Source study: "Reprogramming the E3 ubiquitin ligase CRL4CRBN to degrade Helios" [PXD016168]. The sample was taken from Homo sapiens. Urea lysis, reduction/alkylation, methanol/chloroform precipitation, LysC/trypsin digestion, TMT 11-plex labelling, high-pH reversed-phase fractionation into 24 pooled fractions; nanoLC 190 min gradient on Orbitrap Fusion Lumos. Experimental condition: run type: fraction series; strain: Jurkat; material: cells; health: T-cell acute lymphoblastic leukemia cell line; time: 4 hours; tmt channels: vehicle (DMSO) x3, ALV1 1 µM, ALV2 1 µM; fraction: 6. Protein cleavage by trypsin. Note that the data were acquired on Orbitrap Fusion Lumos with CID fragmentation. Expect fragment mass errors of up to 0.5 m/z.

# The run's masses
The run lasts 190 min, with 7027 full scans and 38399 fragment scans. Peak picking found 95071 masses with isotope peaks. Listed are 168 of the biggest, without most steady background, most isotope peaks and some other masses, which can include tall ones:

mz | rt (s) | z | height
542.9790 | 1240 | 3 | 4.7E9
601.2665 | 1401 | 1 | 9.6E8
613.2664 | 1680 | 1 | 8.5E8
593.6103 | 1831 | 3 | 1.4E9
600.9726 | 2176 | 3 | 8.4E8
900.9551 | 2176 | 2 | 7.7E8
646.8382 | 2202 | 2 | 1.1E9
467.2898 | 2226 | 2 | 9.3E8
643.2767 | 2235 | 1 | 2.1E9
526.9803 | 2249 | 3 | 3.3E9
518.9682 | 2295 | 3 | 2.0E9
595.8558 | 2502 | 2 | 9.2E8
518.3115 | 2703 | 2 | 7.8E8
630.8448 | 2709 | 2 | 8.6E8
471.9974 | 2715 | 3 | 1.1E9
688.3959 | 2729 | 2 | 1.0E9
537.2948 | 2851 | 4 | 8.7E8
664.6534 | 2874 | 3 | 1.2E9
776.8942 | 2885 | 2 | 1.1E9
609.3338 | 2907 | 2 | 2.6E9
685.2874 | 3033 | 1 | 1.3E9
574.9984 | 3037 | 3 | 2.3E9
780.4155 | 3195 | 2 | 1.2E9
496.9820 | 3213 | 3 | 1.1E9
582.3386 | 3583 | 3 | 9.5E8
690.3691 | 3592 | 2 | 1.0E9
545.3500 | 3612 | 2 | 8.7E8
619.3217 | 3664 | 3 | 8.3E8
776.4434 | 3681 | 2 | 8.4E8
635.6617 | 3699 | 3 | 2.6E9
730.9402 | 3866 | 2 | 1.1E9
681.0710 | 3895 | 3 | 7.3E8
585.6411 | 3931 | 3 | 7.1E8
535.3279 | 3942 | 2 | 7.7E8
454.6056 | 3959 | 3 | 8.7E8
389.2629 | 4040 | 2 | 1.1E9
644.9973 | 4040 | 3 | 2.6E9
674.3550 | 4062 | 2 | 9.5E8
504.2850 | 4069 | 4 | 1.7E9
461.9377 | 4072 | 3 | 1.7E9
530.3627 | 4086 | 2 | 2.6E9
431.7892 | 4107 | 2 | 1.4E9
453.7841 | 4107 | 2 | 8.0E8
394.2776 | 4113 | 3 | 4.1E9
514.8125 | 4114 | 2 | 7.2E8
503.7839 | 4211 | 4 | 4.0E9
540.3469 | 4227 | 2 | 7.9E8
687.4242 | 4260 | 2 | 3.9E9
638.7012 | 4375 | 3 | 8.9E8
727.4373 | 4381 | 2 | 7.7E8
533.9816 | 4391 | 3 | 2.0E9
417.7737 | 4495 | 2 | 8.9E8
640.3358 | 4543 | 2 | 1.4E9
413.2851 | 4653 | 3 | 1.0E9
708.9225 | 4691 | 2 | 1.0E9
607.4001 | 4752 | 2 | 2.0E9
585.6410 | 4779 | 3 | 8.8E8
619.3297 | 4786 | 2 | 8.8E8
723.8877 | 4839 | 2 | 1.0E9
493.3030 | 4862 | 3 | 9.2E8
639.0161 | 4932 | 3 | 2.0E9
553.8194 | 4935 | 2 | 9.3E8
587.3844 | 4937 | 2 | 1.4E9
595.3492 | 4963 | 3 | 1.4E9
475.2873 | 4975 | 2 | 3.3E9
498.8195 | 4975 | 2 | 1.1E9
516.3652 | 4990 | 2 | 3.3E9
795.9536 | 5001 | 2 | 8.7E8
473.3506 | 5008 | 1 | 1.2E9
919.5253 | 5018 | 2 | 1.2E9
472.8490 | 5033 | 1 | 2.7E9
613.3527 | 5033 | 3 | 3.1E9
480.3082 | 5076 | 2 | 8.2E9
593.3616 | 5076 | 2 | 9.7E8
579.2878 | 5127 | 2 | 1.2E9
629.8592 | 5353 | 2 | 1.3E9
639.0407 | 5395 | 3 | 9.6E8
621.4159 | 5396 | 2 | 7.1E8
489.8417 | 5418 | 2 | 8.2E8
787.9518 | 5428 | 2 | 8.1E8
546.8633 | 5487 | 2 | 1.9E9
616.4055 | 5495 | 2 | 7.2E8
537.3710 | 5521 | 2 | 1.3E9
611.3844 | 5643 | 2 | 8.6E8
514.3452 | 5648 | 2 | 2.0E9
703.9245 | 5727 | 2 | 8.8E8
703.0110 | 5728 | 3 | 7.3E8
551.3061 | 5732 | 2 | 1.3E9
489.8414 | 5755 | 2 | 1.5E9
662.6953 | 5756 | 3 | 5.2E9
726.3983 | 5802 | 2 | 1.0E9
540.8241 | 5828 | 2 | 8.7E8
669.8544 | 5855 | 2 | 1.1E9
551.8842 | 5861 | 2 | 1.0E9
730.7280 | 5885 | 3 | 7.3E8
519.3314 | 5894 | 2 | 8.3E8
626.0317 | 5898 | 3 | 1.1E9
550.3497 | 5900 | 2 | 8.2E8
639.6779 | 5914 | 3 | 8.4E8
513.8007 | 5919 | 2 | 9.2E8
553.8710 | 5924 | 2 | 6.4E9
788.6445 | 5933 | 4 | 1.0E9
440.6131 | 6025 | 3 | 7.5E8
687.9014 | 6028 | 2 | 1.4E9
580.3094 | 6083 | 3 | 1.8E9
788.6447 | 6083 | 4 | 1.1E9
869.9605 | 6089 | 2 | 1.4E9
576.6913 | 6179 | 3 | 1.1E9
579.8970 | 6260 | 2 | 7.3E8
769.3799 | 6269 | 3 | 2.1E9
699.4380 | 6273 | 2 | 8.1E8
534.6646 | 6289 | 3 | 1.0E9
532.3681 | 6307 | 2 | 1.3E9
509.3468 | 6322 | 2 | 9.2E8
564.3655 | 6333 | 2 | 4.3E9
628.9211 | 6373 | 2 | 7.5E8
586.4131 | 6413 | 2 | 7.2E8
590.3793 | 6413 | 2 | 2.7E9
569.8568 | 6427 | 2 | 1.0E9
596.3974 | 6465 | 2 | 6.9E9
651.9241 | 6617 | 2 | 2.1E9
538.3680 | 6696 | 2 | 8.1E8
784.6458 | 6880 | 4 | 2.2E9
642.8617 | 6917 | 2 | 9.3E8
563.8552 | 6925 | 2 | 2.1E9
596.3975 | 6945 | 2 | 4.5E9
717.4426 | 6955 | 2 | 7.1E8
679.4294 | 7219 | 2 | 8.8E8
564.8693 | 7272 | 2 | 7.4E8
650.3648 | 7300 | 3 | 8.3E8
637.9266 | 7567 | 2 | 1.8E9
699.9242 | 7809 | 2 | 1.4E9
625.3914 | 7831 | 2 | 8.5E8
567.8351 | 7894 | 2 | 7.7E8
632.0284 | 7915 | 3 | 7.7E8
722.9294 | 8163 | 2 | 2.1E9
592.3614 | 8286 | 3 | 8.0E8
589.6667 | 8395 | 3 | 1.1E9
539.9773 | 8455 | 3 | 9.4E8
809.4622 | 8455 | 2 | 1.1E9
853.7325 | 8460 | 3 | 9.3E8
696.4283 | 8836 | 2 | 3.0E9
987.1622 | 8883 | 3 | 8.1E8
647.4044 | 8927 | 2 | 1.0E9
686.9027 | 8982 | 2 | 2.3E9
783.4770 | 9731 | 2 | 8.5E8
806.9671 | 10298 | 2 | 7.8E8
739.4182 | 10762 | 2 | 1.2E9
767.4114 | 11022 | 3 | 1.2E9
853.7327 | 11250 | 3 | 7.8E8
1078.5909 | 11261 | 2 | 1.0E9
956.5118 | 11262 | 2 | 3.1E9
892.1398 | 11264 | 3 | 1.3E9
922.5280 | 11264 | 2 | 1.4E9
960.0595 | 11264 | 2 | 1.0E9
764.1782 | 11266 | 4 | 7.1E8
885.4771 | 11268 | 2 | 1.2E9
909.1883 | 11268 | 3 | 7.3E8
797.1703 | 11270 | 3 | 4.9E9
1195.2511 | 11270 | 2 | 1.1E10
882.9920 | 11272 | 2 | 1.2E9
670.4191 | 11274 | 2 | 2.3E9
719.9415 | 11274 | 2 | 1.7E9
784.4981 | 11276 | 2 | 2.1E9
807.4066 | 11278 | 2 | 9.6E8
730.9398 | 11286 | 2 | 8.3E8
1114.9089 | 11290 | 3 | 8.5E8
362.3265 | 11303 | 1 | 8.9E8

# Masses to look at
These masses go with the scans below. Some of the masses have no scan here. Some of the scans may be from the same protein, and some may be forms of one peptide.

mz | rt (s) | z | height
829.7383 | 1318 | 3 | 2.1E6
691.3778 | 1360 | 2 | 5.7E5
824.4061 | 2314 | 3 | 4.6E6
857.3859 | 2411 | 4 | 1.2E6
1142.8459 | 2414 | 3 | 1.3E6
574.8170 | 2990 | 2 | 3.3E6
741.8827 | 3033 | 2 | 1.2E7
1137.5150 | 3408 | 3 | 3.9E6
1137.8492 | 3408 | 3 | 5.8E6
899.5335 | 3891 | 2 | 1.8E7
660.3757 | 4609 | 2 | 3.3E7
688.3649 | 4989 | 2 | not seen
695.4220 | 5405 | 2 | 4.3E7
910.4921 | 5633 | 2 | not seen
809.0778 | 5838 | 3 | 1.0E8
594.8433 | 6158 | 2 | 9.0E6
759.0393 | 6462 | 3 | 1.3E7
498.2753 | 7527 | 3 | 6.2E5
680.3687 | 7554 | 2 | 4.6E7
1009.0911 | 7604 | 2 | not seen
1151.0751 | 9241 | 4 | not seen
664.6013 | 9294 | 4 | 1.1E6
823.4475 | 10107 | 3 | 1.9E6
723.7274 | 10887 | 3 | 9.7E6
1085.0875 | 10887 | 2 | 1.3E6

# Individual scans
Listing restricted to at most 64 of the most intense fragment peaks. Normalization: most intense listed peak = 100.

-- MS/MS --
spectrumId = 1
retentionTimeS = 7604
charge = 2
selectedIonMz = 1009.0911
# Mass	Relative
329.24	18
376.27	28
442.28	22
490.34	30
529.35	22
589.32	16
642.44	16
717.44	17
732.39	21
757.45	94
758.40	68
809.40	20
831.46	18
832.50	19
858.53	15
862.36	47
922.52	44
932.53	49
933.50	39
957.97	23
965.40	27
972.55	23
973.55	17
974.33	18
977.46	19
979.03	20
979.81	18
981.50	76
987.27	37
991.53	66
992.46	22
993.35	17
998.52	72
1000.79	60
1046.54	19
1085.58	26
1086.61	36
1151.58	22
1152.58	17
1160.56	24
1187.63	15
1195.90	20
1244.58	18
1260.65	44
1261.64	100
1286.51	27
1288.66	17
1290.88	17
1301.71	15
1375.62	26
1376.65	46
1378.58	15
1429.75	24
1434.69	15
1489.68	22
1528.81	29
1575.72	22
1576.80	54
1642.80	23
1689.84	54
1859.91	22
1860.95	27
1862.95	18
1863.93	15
Ions assigned: 329.24 -> b1; 376.27 -> y1; 442.28 -> b2; 490.34 -> y2; 529.35 -> b3; 589.32 -> y3; 642.44 -> b4; 717.44 -> y4; 757.45 -> b5; 831.46 -> y5; 858.53 -> b6; 932.53 -> y6; 972.55 -> b7; 973.55 -> b7 isotope; 1085.58 -> b8; 1260.65 -> y9; 1375.62 -> y10; 1575.72 -> y12
Top candidate: [+229.1629]-VLSLDTNITNQVNK[+229.1629], firm

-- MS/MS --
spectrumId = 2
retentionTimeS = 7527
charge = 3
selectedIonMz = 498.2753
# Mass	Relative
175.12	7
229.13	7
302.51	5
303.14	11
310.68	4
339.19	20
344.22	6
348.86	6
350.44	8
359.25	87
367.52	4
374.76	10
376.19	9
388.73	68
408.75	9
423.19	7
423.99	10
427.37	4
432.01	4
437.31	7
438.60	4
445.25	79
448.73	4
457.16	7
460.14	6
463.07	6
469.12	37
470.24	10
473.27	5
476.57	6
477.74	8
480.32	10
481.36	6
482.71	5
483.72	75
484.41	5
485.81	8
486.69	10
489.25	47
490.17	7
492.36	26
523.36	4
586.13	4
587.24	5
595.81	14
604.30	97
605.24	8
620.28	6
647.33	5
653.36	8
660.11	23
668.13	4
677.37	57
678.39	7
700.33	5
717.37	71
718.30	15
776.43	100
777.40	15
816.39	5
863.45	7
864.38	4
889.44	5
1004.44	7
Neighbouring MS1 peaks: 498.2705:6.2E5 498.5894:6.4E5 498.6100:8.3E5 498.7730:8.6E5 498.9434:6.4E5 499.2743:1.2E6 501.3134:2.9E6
Ions assigned: 175.12 -> y1; 303.14 -> y2; 339.19 -> b4++; 359.25 -> y5++; 388.73 -> b5++; 408.75 -> y6++; 437.31 -> y7++; 445.25 -> b6++; 489.25 -> y3; 490.17 -> y3 isotope; 492.36 -> prec-H2O+++; 595.81 -> b8++; 604.30 -> y4; 605.24 -> y4 isotope; 620.28 -> b3; 660.11 -> b9++; 677.37 -> b4; 678.39 -> b4 isotope; 700.33 -> y5-NH3; 717.37 -> y5; 718.30 -> y5 isotope; 776.43 -> b5; 777.40 -> b5 isotope; 816.39 -> y6; 889.44 -> b6
Top candidate: [+229.1629]-INYGVLDWQR, firm

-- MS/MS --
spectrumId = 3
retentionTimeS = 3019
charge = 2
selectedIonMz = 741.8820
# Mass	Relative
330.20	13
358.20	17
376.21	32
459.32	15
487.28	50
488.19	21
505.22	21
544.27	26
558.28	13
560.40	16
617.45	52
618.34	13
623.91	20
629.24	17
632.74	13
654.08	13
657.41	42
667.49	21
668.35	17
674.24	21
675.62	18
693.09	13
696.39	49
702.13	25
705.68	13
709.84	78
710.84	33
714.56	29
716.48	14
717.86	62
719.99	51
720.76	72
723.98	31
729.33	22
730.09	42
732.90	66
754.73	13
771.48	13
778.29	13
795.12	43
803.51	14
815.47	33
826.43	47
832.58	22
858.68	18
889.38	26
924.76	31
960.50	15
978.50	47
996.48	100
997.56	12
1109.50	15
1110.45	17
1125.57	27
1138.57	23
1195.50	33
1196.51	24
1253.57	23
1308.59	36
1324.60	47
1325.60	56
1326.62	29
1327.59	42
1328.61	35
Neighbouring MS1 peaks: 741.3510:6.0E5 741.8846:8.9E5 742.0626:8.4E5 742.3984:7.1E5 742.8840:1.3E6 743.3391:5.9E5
Ions assigned: 330.20 -> a2; 358.20 -> b2; 459.32 -> a3; 487.28 -> b3; 505.22 -> y4; 544.27 -> b4; 657.41 -> b5; 668.35 -> y5; 696.39 -> b6-H2O; 732.90 -> prec-H2O++; 815.47 -> b7; 826.43 -> y7; 960.50 -> b8-H2O; 978.50 -> b8; 996.48 -> y9; 997.56 -> y9 isotope; 1125.57 -> y10; 1138.57 -> b9; 1195.50 -> b10; 1308.59 -> b11
Top candidate: [+229.1629]-GAEGLGTYC[+57.0215]GLR, firm

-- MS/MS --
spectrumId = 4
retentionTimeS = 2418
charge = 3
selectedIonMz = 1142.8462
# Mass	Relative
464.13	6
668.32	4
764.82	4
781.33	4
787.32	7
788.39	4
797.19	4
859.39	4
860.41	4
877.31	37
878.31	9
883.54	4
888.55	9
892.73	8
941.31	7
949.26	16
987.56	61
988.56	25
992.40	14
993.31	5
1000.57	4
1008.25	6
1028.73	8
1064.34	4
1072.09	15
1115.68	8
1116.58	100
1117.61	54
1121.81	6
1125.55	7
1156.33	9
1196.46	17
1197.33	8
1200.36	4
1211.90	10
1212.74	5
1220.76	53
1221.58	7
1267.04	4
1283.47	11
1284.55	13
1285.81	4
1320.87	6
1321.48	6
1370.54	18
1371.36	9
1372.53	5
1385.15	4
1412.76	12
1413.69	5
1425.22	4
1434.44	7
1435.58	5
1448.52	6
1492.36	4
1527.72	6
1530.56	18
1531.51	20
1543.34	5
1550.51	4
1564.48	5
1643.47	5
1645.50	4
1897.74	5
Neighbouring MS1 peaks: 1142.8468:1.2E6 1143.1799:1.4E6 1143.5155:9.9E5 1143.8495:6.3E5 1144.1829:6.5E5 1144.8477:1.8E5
Ions assigned: 464.13 -> y4; 787.32 -> b5; 788.39 -> b5 isotope; 859.39 -> y8-H2O; 877.31 -> y8; 878.31 -> y8 isotope; 883.54 -> b14-H2O++; 888.55 -> b6; 892.73 -> b14++; 949.26 -> b15++; 987.56 -> b7; 988.56 -> b7 isotope; 992.40 -> y9; 993.31 -> y9 isotope; 1072.09 -> y19++; 1116.58 -> b8; 1117.61 -> b8 isotope; 1156.33 -> y21++; 1196.46 -> y11; 1197.33 -> y11 isotope; 1211.90 -> y22-NH3++ or y22-H2O++; 1220.76 -> y22++; 1283.47 -> y12; 1370.54 -> y13; 1371.36 -> y13 isotope; 1412.76 -> b11; 1413.69 -> b11 isotope; 1448.52 -> y26++; 1492.36 -> y27++; 1530.56 -> y14
Top candidate: [+229.1629]-LTSQQTVEPAQNQEIC[+57.0215]SSGM[+15.9949]DPNSDDSSR, firm

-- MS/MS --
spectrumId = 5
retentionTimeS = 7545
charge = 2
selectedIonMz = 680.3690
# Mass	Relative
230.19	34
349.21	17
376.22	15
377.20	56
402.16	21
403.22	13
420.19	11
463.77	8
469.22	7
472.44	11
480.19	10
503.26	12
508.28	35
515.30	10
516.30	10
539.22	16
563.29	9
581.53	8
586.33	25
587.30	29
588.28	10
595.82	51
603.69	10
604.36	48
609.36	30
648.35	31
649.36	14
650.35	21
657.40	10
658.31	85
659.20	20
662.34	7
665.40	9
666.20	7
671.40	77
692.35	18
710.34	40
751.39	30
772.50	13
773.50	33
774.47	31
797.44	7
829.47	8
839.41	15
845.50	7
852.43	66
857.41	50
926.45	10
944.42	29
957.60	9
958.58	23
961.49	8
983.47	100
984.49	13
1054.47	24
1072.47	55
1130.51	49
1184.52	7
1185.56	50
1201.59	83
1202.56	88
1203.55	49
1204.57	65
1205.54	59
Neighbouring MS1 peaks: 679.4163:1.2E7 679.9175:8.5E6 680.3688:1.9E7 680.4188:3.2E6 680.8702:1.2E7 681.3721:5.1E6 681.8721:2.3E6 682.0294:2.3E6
Ions assigned: 349.21 -> a1; 376.22 -> y6++; 377.20 -> b1; 480.19 -> a2; 503.26 -> y4; 508.28 -> b2; 609.36 -> b3; 650.35 -> y5; 671.40 -> prec-H2O++; 692.35 -> b4-H2O; 710.34 -> b4; 751.39 -> y6; 839.41 -> b5-H2O; 852.43 -> y7; 857.41 -> b5; 926.45 -> b6-H2O; 944.42 -> b6; 983.47 -> y8; 984.49 -> y8 isotope; 1054.47 -> b7-H2O; 1072.47 -> b7; 1185.56 -> b8
Top candidate: [+229.1629]-FMTTFSQLR, firm

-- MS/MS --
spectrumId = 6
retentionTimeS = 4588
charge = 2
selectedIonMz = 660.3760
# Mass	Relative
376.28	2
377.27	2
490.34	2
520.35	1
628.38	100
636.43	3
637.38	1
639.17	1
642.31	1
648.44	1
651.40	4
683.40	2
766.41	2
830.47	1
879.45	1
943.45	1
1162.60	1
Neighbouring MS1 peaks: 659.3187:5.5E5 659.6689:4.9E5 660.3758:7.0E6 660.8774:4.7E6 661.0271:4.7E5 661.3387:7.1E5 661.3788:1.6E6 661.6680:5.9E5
Ions assigned: 376.28 -> y1; 490.34 -> b2; 520.35 -> y3; 651.40 -> prec-H2O++
Top candidate: [+229.1629]-FLM[+15.9949]YGSK[+229.1629], good

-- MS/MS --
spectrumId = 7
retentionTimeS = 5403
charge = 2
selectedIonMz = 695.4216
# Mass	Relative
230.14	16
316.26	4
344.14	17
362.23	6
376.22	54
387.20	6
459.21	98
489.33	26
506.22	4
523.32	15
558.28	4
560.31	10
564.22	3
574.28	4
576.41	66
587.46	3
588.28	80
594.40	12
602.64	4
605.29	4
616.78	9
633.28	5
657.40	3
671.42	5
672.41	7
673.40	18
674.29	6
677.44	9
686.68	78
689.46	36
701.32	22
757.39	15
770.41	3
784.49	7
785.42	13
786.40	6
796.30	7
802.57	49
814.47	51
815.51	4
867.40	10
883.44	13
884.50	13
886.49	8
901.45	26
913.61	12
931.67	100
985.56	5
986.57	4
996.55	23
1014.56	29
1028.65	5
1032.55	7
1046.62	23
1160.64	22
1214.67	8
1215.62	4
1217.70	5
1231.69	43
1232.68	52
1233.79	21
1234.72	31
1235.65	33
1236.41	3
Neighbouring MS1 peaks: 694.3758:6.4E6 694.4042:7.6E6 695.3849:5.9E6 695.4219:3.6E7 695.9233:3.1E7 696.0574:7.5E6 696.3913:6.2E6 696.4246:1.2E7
Ions assigned: 316.26 -> a1; 344.14 -> b1; 376.22 -> y1; 459.21 -> b2; 489.33 -> y2; 558.28 -> y3-H2O; 560.31 -> a3; 576.41 -> y3; 588.28 -> b3; 671.42 -> y4-H2O; 672.41 -> y4-NH3; 673.40 -> a4; 686.68 -> prec-H2O++; 689.46 -> y4; 701.32 -> b4; 784.49 -> y5-H2O; 796.30 -> b5-H2O; 802.57 -> y5; 814.47 -> b5; 815.51 -> b5 isotope; 883.44 -> b6-H2O; 901.45 -> b6; 913.61 -> y6-H2O; 931.67 -> y6; 996.55 -> b7-H2O; 1014.56 -> b7; 1028.65 -> y7-H2O; 1046.62 -> y7
Top candidate: [+229.1629]-NDEILSLK[+229.1629], firm

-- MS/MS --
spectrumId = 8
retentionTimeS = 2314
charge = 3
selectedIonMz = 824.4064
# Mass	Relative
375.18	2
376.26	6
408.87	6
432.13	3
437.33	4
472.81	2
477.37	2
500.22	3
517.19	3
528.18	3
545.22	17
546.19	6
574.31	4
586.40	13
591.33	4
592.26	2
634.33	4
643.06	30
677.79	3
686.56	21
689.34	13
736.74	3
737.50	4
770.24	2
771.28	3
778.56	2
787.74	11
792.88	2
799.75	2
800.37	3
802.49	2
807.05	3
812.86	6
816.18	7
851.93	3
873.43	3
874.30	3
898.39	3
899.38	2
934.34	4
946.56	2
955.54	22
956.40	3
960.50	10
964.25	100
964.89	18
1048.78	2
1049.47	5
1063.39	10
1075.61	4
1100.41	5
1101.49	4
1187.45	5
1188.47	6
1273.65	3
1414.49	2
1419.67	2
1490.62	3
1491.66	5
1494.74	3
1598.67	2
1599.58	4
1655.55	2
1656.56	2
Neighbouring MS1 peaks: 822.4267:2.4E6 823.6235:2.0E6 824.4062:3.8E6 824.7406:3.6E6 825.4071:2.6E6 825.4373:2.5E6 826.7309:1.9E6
Ions assigned: 375.18 -> b3; 376.26 -> y1; 408.87 -> y5++; 432.13 -> b4; 437.33 -> y6++; 472.81 -> y7++; 477.37 -> y2; 517.19 -> a5; 528.18 -> b5-NH3; 545.22 -> b5; 546.19 -> b5 isotope; 574.31 -> y3-NH3; 591.33 -> y3; 592.26 -> y3 isotope; 643.06 -> y10++ or b12++; 686.56 -> y11++; 736.74 -> y12++; 770.24 -> b7; 787.74 -> y13++; 799.75 -> b15++; 873.43 -> y6; 898.39 -> b8; 899.38 -> b8 isotope; 964.25 -> y16++; 1100.41 -> b10; 1101.49 -> b10 isotope; 1598.67 -> b15; 1655.55 -> b16; 1656.56 -> b16 isotope
Top candidate: NEMGIPQQTTSPENAGPQNTK[+229.1629], firm

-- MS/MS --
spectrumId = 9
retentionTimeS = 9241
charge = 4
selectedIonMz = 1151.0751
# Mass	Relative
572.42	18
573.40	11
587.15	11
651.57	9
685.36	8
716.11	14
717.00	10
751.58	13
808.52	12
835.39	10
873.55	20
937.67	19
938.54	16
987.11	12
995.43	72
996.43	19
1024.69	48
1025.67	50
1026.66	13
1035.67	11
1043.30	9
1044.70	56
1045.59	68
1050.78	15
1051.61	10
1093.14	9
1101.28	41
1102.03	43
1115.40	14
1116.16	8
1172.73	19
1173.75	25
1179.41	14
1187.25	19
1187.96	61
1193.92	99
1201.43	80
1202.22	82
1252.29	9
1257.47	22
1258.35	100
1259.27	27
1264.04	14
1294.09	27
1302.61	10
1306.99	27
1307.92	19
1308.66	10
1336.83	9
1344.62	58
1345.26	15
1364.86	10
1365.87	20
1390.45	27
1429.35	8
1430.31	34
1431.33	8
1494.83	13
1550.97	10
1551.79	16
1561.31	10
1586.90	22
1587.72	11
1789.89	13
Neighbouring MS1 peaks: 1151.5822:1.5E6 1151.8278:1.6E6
Ions assigned: 572.42 -> y3; 651.57 -> b9++; 685.36 -> y4; 716.11 -> b10++; 751.58 -> b11++; 808.52 -> b12++; 835.39 -> b5; 937.67 -> b14++; 1024.69 -> y7; 1025.67 -> b7-H2O; 1026.66 -> b7-H2O isotope; 1044.70 -> b16++; 1050.78 -> y14++; 1101.28 -> b17++ or y25+++; 1115.40 -> y15++; 1172.73 -> b8 or y16++; 1187.25 -> b19++ or y27+++; 1201.43 -> y17++; 1364.86 -> y20++ or y8-NH3; 1429.35 -> y21++; 1550.97 -> y23++
Top candidate: [+229.1629]-AYLEEHAEEEANEEDVLGDETEEEETK[+229.1629]PIELPVK[+229.1629], firm

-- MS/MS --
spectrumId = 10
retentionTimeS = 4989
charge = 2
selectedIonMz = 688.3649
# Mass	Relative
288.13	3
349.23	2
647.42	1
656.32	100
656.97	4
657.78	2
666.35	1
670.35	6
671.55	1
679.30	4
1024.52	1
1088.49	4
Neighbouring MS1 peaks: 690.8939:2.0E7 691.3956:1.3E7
Ions assigned: 288.13 -> y2; 349.23 -> a1; 679.30 -> prec-H2O++; 1088.49 -> b7
Top candidate: [+229.1629]-FM[+15.9949]TTFSQLR, tentative

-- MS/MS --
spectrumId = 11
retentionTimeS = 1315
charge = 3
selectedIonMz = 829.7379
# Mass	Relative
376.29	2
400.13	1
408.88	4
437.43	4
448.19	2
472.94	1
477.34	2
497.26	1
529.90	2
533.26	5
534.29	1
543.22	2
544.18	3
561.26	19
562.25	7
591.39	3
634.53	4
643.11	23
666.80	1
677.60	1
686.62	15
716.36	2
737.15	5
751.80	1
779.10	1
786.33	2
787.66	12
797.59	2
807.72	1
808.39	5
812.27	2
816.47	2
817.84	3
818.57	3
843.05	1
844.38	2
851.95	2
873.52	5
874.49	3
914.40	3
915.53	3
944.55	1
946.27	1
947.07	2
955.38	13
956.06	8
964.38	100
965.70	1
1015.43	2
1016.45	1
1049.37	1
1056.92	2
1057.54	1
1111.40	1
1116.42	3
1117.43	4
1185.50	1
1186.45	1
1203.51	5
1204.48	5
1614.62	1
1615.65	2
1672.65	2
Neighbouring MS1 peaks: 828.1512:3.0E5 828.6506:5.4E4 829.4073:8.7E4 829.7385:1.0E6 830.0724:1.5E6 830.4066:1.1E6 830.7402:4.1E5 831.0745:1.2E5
Relative to scan 8, this peptide measures about 15.99 Da heavier. The peaks in common include that scan's y3, y5++, y6, y6++, y11++, y12++, y13++ and y16++. Moved by the same mass: that scan's b4 to 448.19, b5 to 561.26, b7 to 786.33, b8 to 914.40, b10 to 1116.42.
Ions assigned: 408.88 -> y5++; 437.43 -> y6++; 448.19 -> b4; 477.34 -> y2; 533.26 -> a5; 544.18 -> b5-NH3; 561.26 -> b5; 562.25 -> b5 isotope; 591.39 -> y3; 643.11 -> y10++; 686.62 -> y11++; 737.15 -> y12++; 786.33 -> b7; 787.66 -> y13++; 816.47 -> y5; 873.52 -> y6; 874.49 -> y6 isotope; 914.40 -> b8; 955.38 -> y16-H2O++ or y16-NH3++; 964.38 -> y16++; 1015.43 -> b9; 1016.45 -> b9 isotope; 1116.42 -> b10; 1203.51 -> b11
Top candidate: NEM[+15.9949]GIPQQTTSPENAGPQNTK[+229.1629], firm

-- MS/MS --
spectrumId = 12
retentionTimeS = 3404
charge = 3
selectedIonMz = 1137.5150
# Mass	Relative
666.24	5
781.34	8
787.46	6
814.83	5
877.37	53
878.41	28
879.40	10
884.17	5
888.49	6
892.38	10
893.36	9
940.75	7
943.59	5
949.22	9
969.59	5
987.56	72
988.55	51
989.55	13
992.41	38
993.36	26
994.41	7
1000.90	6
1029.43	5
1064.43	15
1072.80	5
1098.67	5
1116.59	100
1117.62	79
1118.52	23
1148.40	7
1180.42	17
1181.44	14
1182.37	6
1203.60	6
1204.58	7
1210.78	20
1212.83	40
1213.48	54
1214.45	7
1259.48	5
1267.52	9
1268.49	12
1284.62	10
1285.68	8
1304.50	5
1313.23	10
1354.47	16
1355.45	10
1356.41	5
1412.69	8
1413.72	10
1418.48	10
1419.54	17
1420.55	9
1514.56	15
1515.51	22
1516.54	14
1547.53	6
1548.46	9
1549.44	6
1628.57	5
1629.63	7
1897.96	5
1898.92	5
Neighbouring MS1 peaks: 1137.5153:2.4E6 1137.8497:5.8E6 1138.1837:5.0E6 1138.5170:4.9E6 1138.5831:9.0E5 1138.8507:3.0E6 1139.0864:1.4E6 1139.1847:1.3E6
Compared with scan 4, the neutral mass is about 15.99 Da lighter. The peaks in common include scan 4's b6, b7, b8, b11, b14++, b15++, y8 and y9. Shifted by that mass, divided by the ion's charge: scan 4's y11 to 1180.42, y13 to 1354.47, y14 to 1514.56, y22++ to 1212.83.
Ions assigned: 666.24 -> y6; 787.46 -> b5; 877.37 -> y8; 878.41 -> y8 isotope; 888.49 -> b6; 892.38 -> b14++; 949.22 -> b15++; 969.59 -> b7-H2O; 987.56 -> b7; 988.55 -> b7 isotope; 992.41 -> y9; 993.36 -> y9 isotope; 1072.80 -> b17++; 1098.67 -> b8-H2O; 1116.59 -> b8; 1117.62 -> b8 isotope; 1180.42 -> y11; 1181.44 -> y11 isotope; 1203.60 -> y22-H2O++; 1212.83 -> y22++; 1213.48 -> b9; 1214.45 -> b9 isotope; 1267.52 -> y12 or b21++; 1284.62 -> b10; 1285.68 -> b10 isotope; 1354.47 -> y13; 1355.45 -> y13 isotope; 1412.69 -> b11; 1514.56 -> y14
Top candidate: [+229.1629]-LTSQQTVEPAQNQEIC[+57.0215]SSGMDPNSDDSSR, firm

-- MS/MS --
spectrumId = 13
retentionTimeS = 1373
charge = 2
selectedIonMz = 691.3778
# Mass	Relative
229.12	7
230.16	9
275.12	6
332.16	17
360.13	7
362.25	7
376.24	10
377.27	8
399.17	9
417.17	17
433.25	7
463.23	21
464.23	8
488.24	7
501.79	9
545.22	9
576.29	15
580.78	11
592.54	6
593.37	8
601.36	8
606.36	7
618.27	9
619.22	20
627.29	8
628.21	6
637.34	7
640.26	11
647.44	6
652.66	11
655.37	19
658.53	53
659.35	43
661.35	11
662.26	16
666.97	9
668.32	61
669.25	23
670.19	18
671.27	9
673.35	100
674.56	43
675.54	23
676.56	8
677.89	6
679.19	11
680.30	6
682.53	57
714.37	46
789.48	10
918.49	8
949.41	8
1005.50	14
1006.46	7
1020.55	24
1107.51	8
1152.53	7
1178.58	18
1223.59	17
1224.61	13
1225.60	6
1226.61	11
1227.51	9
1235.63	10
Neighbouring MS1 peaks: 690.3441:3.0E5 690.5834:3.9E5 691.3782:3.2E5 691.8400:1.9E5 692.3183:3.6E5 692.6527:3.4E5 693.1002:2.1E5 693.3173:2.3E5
Ions assigned: 376.24 -> y1; 593.37 -> b3; 601.36 -> y3-NH3; 618.27 -> y3; 682.53 -> prec-H2O++; 789.48 -> y5; 918.49 -> y6; 1005.50 -> y7
Top candidate: [+229.1629]-FSENGNQK[+229.1629], firm

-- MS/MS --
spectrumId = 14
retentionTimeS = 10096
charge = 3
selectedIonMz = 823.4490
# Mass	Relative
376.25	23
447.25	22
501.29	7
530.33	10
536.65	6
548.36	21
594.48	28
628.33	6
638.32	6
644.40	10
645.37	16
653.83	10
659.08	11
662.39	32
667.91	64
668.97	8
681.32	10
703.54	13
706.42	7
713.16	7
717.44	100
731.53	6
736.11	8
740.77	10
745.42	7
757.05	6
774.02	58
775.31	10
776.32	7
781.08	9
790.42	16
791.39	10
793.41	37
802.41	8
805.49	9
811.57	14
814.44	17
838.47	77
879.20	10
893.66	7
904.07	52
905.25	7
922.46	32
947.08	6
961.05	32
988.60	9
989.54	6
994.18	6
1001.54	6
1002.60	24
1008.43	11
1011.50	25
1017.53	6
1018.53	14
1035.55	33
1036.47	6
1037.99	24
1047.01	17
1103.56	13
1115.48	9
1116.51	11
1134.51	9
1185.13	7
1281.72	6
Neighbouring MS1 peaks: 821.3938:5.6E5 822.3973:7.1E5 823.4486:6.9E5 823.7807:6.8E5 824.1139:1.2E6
Ions assigned: 376.25 -> y1; 447.25 -> y2; 501.29 -> b7++; 530.33 -> y3-H2O; 548.36 -> y3; 594.48 -> b9++; 644.40 -> y4-H2O; 645.37 -> y4-NH3; 662.39 -> y4; 667.91 -> b10++; 717.44 -> b11++; 745.42 -> b5-H2O; 774.02 -> b12++; 775.31 -> y5-H2O; 793.41 -> y5; 838.47 -> b13++; 904.07 -> b14++; 922.46 -> y6; 961.05 -> b15++; 1001.54 -> b7; 1002.60 -> b16-H2O++; 1011.50 -> b16++; 1017.53 -> y7-H2O; 1018.53 -> y7-NH3; 1035.55 -> y7; 1036.47 -> y7 isotope; 1037.99 -> b17-H2O++; 1047.01 -> b17++; 1116.51 -> y8-H2O; 1134.51 -> y8; 1281.72 -> y9
Top candidate: [+229.1629]-LLGYSTHADFVLEMNTAK[+229.1629], firm

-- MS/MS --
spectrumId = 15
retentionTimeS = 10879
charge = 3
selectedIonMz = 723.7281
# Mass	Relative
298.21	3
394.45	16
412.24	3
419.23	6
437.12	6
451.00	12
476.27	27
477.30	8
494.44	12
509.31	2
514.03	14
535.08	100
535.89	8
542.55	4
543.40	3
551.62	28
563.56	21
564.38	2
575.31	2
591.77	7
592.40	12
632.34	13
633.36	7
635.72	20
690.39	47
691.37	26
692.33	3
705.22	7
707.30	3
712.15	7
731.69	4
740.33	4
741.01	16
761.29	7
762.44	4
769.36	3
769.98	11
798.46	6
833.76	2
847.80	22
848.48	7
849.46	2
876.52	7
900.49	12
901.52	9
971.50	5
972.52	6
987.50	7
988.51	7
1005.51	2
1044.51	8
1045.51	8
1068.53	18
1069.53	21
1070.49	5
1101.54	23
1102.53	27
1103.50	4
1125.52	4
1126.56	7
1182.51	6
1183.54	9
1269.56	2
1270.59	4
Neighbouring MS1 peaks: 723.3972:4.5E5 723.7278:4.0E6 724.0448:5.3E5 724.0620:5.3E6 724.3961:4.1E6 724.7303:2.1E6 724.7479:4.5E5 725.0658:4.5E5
Ions assigned: 394.45 -> b6++; 412.24 -> b2-NH3; 419.23 -> y3; 476.27 -> y4; 477.30 -> y4 isotope; 494.44 -> b8++; 535.08 -> y10++; 551.62 -> b10++; 563.56 -> y11++; 575.31 -> y5; 591.77 -> y12++; 632.34 -> y6; 633.36 -> y6 isotope; 635.72 -> y13++; 690.39 -> b5; 691.37 -> b5 isotope; 740.33 -> y15++; 761.29 -> y7; 762.44 -> y7 isotope; 847.80 -> b16++; 900.49 -> b7; 971.50 -> y9; 987.50 -> b8; 1044.51 -> b9; 1068.53 -> y10; 1101.54 -> b10; 1125.52 -> y11; 1269.56 -> y13
Top candidate: [+229.1629]-AQGGFPLSGGPPLEGVGPFR, firm

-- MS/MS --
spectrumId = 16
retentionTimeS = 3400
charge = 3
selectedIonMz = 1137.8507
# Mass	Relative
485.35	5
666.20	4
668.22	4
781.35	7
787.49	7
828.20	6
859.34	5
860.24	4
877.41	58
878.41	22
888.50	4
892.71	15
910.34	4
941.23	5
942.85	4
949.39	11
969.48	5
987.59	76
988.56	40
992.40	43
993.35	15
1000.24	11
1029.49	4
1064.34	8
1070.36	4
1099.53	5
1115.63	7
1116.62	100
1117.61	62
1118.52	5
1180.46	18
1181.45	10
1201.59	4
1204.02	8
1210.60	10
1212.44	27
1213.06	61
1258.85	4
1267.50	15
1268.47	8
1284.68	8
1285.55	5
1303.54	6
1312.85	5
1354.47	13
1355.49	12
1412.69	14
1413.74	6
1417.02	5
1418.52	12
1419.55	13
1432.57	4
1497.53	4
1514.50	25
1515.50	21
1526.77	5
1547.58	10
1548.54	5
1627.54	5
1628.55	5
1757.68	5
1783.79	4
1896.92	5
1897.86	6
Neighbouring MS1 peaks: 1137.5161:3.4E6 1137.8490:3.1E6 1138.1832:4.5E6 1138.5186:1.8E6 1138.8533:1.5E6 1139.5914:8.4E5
Ions assigned: 666.20 -> y6; 787.49 -> b5; 859.34 -> y8-H2O; 877.41 -> y8; 878.41 -> y8 isotope; 888.50 -> b6; 892.71 -> b14++; 942.85 -> y17++; 949.39 -> b15++; 969.48 -> b7-H2O; 987.59 -> b7; 988.56 -> b7 isotope; 992.40 -> y9; 993.35 -> y9 isotope; 1000.24 -> y18++; 1064.34 -> y19++; 1116.62 -> b8; 1117.61 -> b8 isotope; 1180.46 -> y11; 1181.45 -> y11 isotope; 1212.44 -> y22++; 1267.50 -> y12; 1268.47 -> y12 isotope; 1284.68 -> b10; 1285.55 -> b10 isotope; 1303.54 -> y24-H2O++; 1312.85 -> y24++; 1354.47 -> y13; 1355.49 -> y13 isotope; 1412.69 -> b11; 1413.74 -> b11 isotope; 1497.53 -> y14-NH3; 1514.50 -> y14; 1515.50 -> y14 isotope; 1526.77 -> b12; 1627.54 -> y15; 1628.55 -> y15 isotope; 1783.79 -> b14; 1896.92 -> b15; 1897.86 -> b15 isotope
Top candidate: [+229.1629]-LTSQQTVEPAQNQEIC[+57.0215]SSGMDPNSDDSSR as its M+1 isotope, good

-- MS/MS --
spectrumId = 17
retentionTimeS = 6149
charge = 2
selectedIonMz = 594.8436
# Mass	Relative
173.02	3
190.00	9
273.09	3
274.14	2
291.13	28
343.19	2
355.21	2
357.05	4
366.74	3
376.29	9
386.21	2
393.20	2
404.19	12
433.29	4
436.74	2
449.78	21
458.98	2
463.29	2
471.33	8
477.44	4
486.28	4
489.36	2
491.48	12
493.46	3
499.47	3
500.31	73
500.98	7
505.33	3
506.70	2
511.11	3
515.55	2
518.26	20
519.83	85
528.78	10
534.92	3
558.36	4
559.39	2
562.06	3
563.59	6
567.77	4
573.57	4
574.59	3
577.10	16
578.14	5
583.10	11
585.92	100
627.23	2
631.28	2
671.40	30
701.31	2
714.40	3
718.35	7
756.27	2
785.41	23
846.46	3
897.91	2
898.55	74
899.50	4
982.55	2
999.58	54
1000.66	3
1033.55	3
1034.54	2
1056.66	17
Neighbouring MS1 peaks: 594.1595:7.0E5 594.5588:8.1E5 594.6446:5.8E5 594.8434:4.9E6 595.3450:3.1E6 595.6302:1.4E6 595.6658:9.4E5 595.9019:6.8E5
Ions assigned: 173.02 -> y2-NH3; 190.00 -> y2; 273.09 -> y3-H2O; 291.13 -> y3; 343.19 -> b1; 386.21 -> y4-H2O; 404.19 -> y4; 471.33 -> b2; 518.26 -> y5; 558.36 -> b3; 585.92 -> prec-H2O++; 631.28 -> y6; 671.40 -> b4; 701.31 -> y7-NH3; 718.35 -> y7; 785.41 -> b5; 846.46 -> y8; 898.55 -> b6; 899.50 -> b6 isotope; 982.55 -> b7-NH3; 999.58 -> b7; 1000.66 -> b7 isotope; 1056.66 -> b8
Top candidate: [+229.1629]-LQSLNLTGN, firm

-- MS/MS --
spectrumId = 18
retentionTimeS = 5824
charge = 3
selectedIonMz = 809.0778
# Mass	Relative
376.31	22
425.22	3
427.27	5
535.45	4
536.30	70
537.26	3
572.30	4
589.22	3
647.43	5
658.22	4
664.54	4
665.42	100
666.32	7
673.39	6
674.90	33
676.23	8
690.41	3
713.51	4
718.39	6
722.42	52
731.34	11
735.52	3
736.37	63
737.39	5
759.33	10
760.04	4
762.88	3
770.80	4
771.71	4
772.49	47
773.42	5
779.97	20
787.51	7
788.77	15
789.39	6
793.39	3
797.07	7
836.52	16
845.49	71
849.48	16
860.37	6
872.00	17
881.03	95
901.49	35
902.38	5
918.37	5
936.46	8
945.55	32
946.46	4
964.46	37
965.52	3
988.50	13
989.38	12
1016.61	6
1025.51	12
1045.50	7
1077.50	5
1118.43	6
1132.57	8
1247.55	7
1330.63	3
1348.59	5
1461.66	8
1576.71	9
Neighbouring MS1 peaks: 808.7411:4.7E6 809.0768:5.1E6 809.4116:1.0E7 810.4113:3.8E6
Ions assigned: 376.31 -> y1; 536.30 -> y2; 537.26 -> y2 isotope; 572.30 -> b3; 665.42 -> y3; 666.32 -> y3 isotope; 673.39 -> b4; 674.90 -> b11++; 718.39 -> y4-H2O; 722.42 -> b12-H2O++; 731.34 -> b12++; 736.37 -> y4; 737.39 -> y4 isotope; 762.88 -> y12++; 772.49 -> b5; 773.42 -> b5 isotope; 779.97 -> b13-H2O++; 788.77 -> b13++; 836.52 -> b14-H2O++; 845.49 -> b14++; 849.48 -> y5; 872.00 -> b15-H2O++; 881.03 -> b15++; 901.49 -> b6; 902.38 -> b6 isotope; 936.46 -> b16-H2O++; 945.55 -> b16++; 964.46 -> y6; 965.52 -> y6 isotope; 988.50 -> b7; 1016.61 -> b17-H2O++; 1025.51 -> b17++; 1045.50 -> b8; 1077.50 -> y7; 1132.57 -> b9; 1247.55 -> b10; 1330.63 -> b11-H2O; 1348.59 -> b11; 1461.66 -> b12; 1576.71 -> b13
Top candidate: [+229.1629]-VNETVESGSDTLDLAEC[+57.0215]K[+229.1629], firm

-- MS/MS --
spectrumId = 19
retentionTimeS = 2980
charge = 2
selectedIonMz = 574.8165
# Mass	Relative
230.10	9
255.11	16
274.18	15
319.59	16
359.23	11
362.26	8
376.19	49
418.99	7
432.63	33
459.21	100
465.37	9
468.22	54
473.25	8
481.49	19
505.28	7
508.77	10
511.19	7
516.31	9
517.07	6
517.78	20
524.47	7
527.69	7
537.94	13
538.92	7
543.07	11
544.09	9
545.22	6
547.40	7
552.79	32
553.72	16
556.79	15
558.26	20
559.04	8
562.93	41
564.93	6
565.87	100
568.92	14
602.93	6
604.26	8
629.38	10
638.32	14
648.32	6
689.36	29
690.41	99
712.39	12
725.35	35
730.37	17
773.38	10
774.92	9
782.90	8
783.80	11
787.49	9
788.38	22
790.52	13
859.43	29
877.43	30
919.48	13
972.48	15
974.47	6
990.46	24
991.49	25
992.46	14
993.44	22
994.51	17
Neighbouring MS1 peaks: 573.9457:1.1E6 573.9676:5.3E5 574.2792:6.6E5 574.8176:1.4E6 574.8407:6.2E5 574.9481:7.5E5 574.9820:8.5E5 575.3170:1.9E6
Ions assigned: 255.11 -> y2-NH3; 418.99 -> y3; 459.21 -> b3; 516.31 -> b4; 565.87 -> prec-H2O++; 629.38 -> b5; 690.41 -> y6; 712.39 -> b6-H2O; 730.37 -> b6; 788.38 -> y7-NH3; 859.43 -> b7-H2O; 877.43 -> b7; 974.47 -> b8
Top candidate: [+229.1629]-GGDGLTFPR, firm

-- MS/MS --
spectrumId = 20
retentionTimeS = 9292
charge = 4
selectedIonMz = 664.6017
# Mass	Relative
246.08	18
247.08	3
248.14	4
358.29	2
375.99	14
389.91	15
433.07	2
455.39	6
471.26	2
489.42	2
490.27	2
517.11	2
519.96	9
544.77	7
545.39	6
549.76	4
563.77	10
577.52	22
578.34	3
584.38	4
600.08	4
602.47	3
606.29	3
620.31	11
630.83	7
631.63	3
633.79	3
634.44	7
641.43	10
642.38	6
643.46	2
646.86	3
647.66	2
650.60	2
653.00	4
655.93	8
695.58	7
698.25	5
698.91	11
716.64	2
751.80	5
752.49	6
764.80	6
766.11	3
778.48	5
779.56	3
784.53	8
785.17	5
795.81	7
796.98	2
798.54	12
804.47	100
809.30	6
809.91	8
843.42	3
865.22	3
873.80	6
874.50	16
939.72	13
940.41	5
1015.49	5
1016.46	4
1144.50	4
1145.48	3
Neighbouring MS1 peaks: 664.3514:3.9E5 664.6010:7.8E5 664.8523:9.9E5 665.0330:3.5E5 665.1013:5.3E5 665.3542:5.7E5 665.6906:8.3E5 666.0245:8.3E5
Ions assigned: nothing assigned
Top candidate: not identified

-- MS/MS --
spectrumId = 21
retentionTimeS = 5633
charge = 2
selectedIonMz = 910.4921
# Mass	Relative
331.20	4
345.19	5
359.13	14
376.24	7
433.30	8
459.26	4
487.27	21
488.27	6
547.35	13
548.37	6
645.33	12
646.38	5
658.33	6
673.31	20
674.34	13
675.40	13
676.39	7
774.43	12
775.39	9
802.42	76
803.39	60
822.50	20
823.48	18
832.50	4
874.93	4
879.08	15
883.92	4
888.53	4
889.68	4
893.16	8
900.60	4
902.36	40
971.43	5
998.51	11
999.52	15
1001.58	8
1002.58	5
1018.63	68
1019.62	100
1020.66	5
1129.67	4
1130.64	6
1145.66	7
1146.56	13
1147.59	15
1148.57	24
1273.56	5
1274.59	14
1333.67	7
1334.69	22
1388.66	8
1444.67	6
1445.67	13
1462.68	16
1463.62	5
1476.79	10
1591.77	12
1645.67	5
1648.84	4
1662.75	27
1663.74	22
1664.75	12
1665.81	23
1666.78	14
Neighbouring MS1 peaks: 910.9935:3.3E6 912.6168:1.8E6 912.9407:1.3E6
Ions assigned: 331.20 -> a1; 359.13 -> b1; 376.24 -> y1; 433.30 -> y2; 459.26 -> a2; 487.27 -> b2; 488.27 -> b2 isotope; 547.35 -> y3; 548.37 -> y3 isotope; 645.33 -> a3; 673.31 -> b3; 675.40 -> y4; 676.39 -> y4 isotope; 774.43 -> a4; 802.42 -> b4; 822.50 -> y5; 902.36 -> prec-NH3++; 998.51 -> b6; 1001.58 -> y7-NH3; 1002.58 -> y7-NH3 isotope; 1018.63 -> y7; 1129.67 -> y8-H2O; 1130.64 -> y8-NH3; 1145.66 -> b7; 1147.59 -> y8; 1273.56 -> b8; 1333.67 -> y9; 1444.67 -> b10
Top candidate: [+229.1629]-EQWEPVFQNGK[+229.1629], firm

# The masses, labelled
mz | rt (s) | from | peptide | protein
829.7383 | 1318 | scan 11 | NEM[+15.9949]GIPQQTTSPENAGPQNTK[+229.1629] | DLGAP5
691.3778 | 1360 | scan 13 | [+229.1629]-FSENGNQK[+229.1629] | HMMR
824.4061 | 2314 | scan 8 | NEMGIPQQTTSPENAGPQNTK[+229.1629] | DLGAP5
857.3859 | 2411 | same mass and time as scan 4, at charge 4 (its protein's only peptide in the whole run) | [+229.1629]-LTSQQTVEPAQNQEIC[+57.0215]SSGM[+15.9949]DPNSDDSSR | SGO1 (rests on one peptide)
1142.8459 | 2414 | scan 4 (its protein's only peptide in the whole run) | [+229.1629]-LTSQQTVEPAQNQEIC[+57.0215]SSGM[+15.9949]DPNSDDSSR | SGO1 (rests on one peptide)
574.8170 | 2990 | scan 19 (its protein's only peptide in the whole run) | [+229.1629]-GGDGLTFPR | CNTROB (rests on one peptide)
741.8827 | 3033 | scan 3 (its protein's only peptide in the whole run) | [+229.1629]-GAEGLGTYC[+57.0215]GLR | TTC31 (rests on one peptide)
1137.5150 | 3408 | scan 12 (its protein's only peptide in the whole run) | [+229.1629]-LTSQQTVEPAQNQEIC[+57.0215]SSGMDPNSDDSSR | SGO1 (rests on one peptide)
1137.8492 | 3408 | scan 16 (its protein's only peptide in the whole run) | [+229.1629]-LTSQQTVEPAQNQEIC[+57.0215]SSGMDPNSDDSSR as its M+1 isotope | SGO1 (rests on one peptide)
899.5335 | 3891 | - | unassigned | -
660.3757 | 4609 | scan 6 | [+229.1629]-FLM[+15.9949]YGSK[+229.1629] | PUM3
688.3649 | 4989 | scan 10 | [+229.1629]-FM[+15.9949]TTFSQLR (uncertain) | LRRC20, if the peptide is right
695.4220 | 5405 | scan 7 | [+229.1629]-NDEILSLK[+229.1629] | HMMR
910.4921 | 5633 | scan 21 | [+229.1629]-EQWEPVFQNGK[+229.1629] | FRG1
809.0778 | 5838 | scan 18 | [+229.1629]-VNETVESGSDTLDLAEC[+57.0215]K[+229.1629] | LRRC20
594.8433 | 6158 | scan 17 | [+229.1629]-LQSLNLTGN | LRRC47
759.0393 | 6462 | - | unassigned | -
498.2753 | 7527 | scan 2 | [+229.1629]-INYGVLDWQR | POLE
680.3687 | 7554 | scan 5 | [+229.1629]-FMTTFSQLR | LRRC20
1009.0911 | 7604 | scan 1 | [+229.1629]-VLSLDTNITNQVNK[+229.1629] | POLE
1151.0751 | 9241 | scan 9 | [+229.1629]-AYLEEHAEEEANEEDVLGDETEEEETK[+229.1629]PIELPVK[+229.1629] | SARNP
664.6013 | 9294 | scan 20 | unassigned | -
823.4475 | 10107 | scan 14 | [+229.1629]-LLGYSTHADFVLEMNTAK[+229.1629] | NLN
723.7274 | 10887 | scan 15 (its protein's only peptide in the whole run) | [+229.1629]-AQGGFPLSGGPPLEGVGPFR | USP42 (rests on one peptide)
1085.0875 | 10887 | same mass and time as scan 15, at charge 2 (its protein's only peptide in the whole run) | [+229.1629]-AQGGFPLSGGPPLEGVGPFR | USP42 (rests on one peptide)

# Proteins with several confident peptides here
- Scans 1 and 2: 2 peptides of DNA polymerase epsilon catalytic subunit A (POLE, Q07864). These scans cover residues 1617-1626 and 2111-2124 of its 2286 residues.
- Scans 5 and 18: 2 peptides of Leucine-rich repeat-containing protein 20 (LRRC20, Q8TCA0). These scans cover residues 16-33 and 69-77 of its 184 residues. Scan 10 may belong here too.
- Scans 7 and 13: 2 peptides of Hyaluronan mediated motility receptor (HMMR, O75330). These scans cover residues 154-161 and 265-272 of its 724 residues.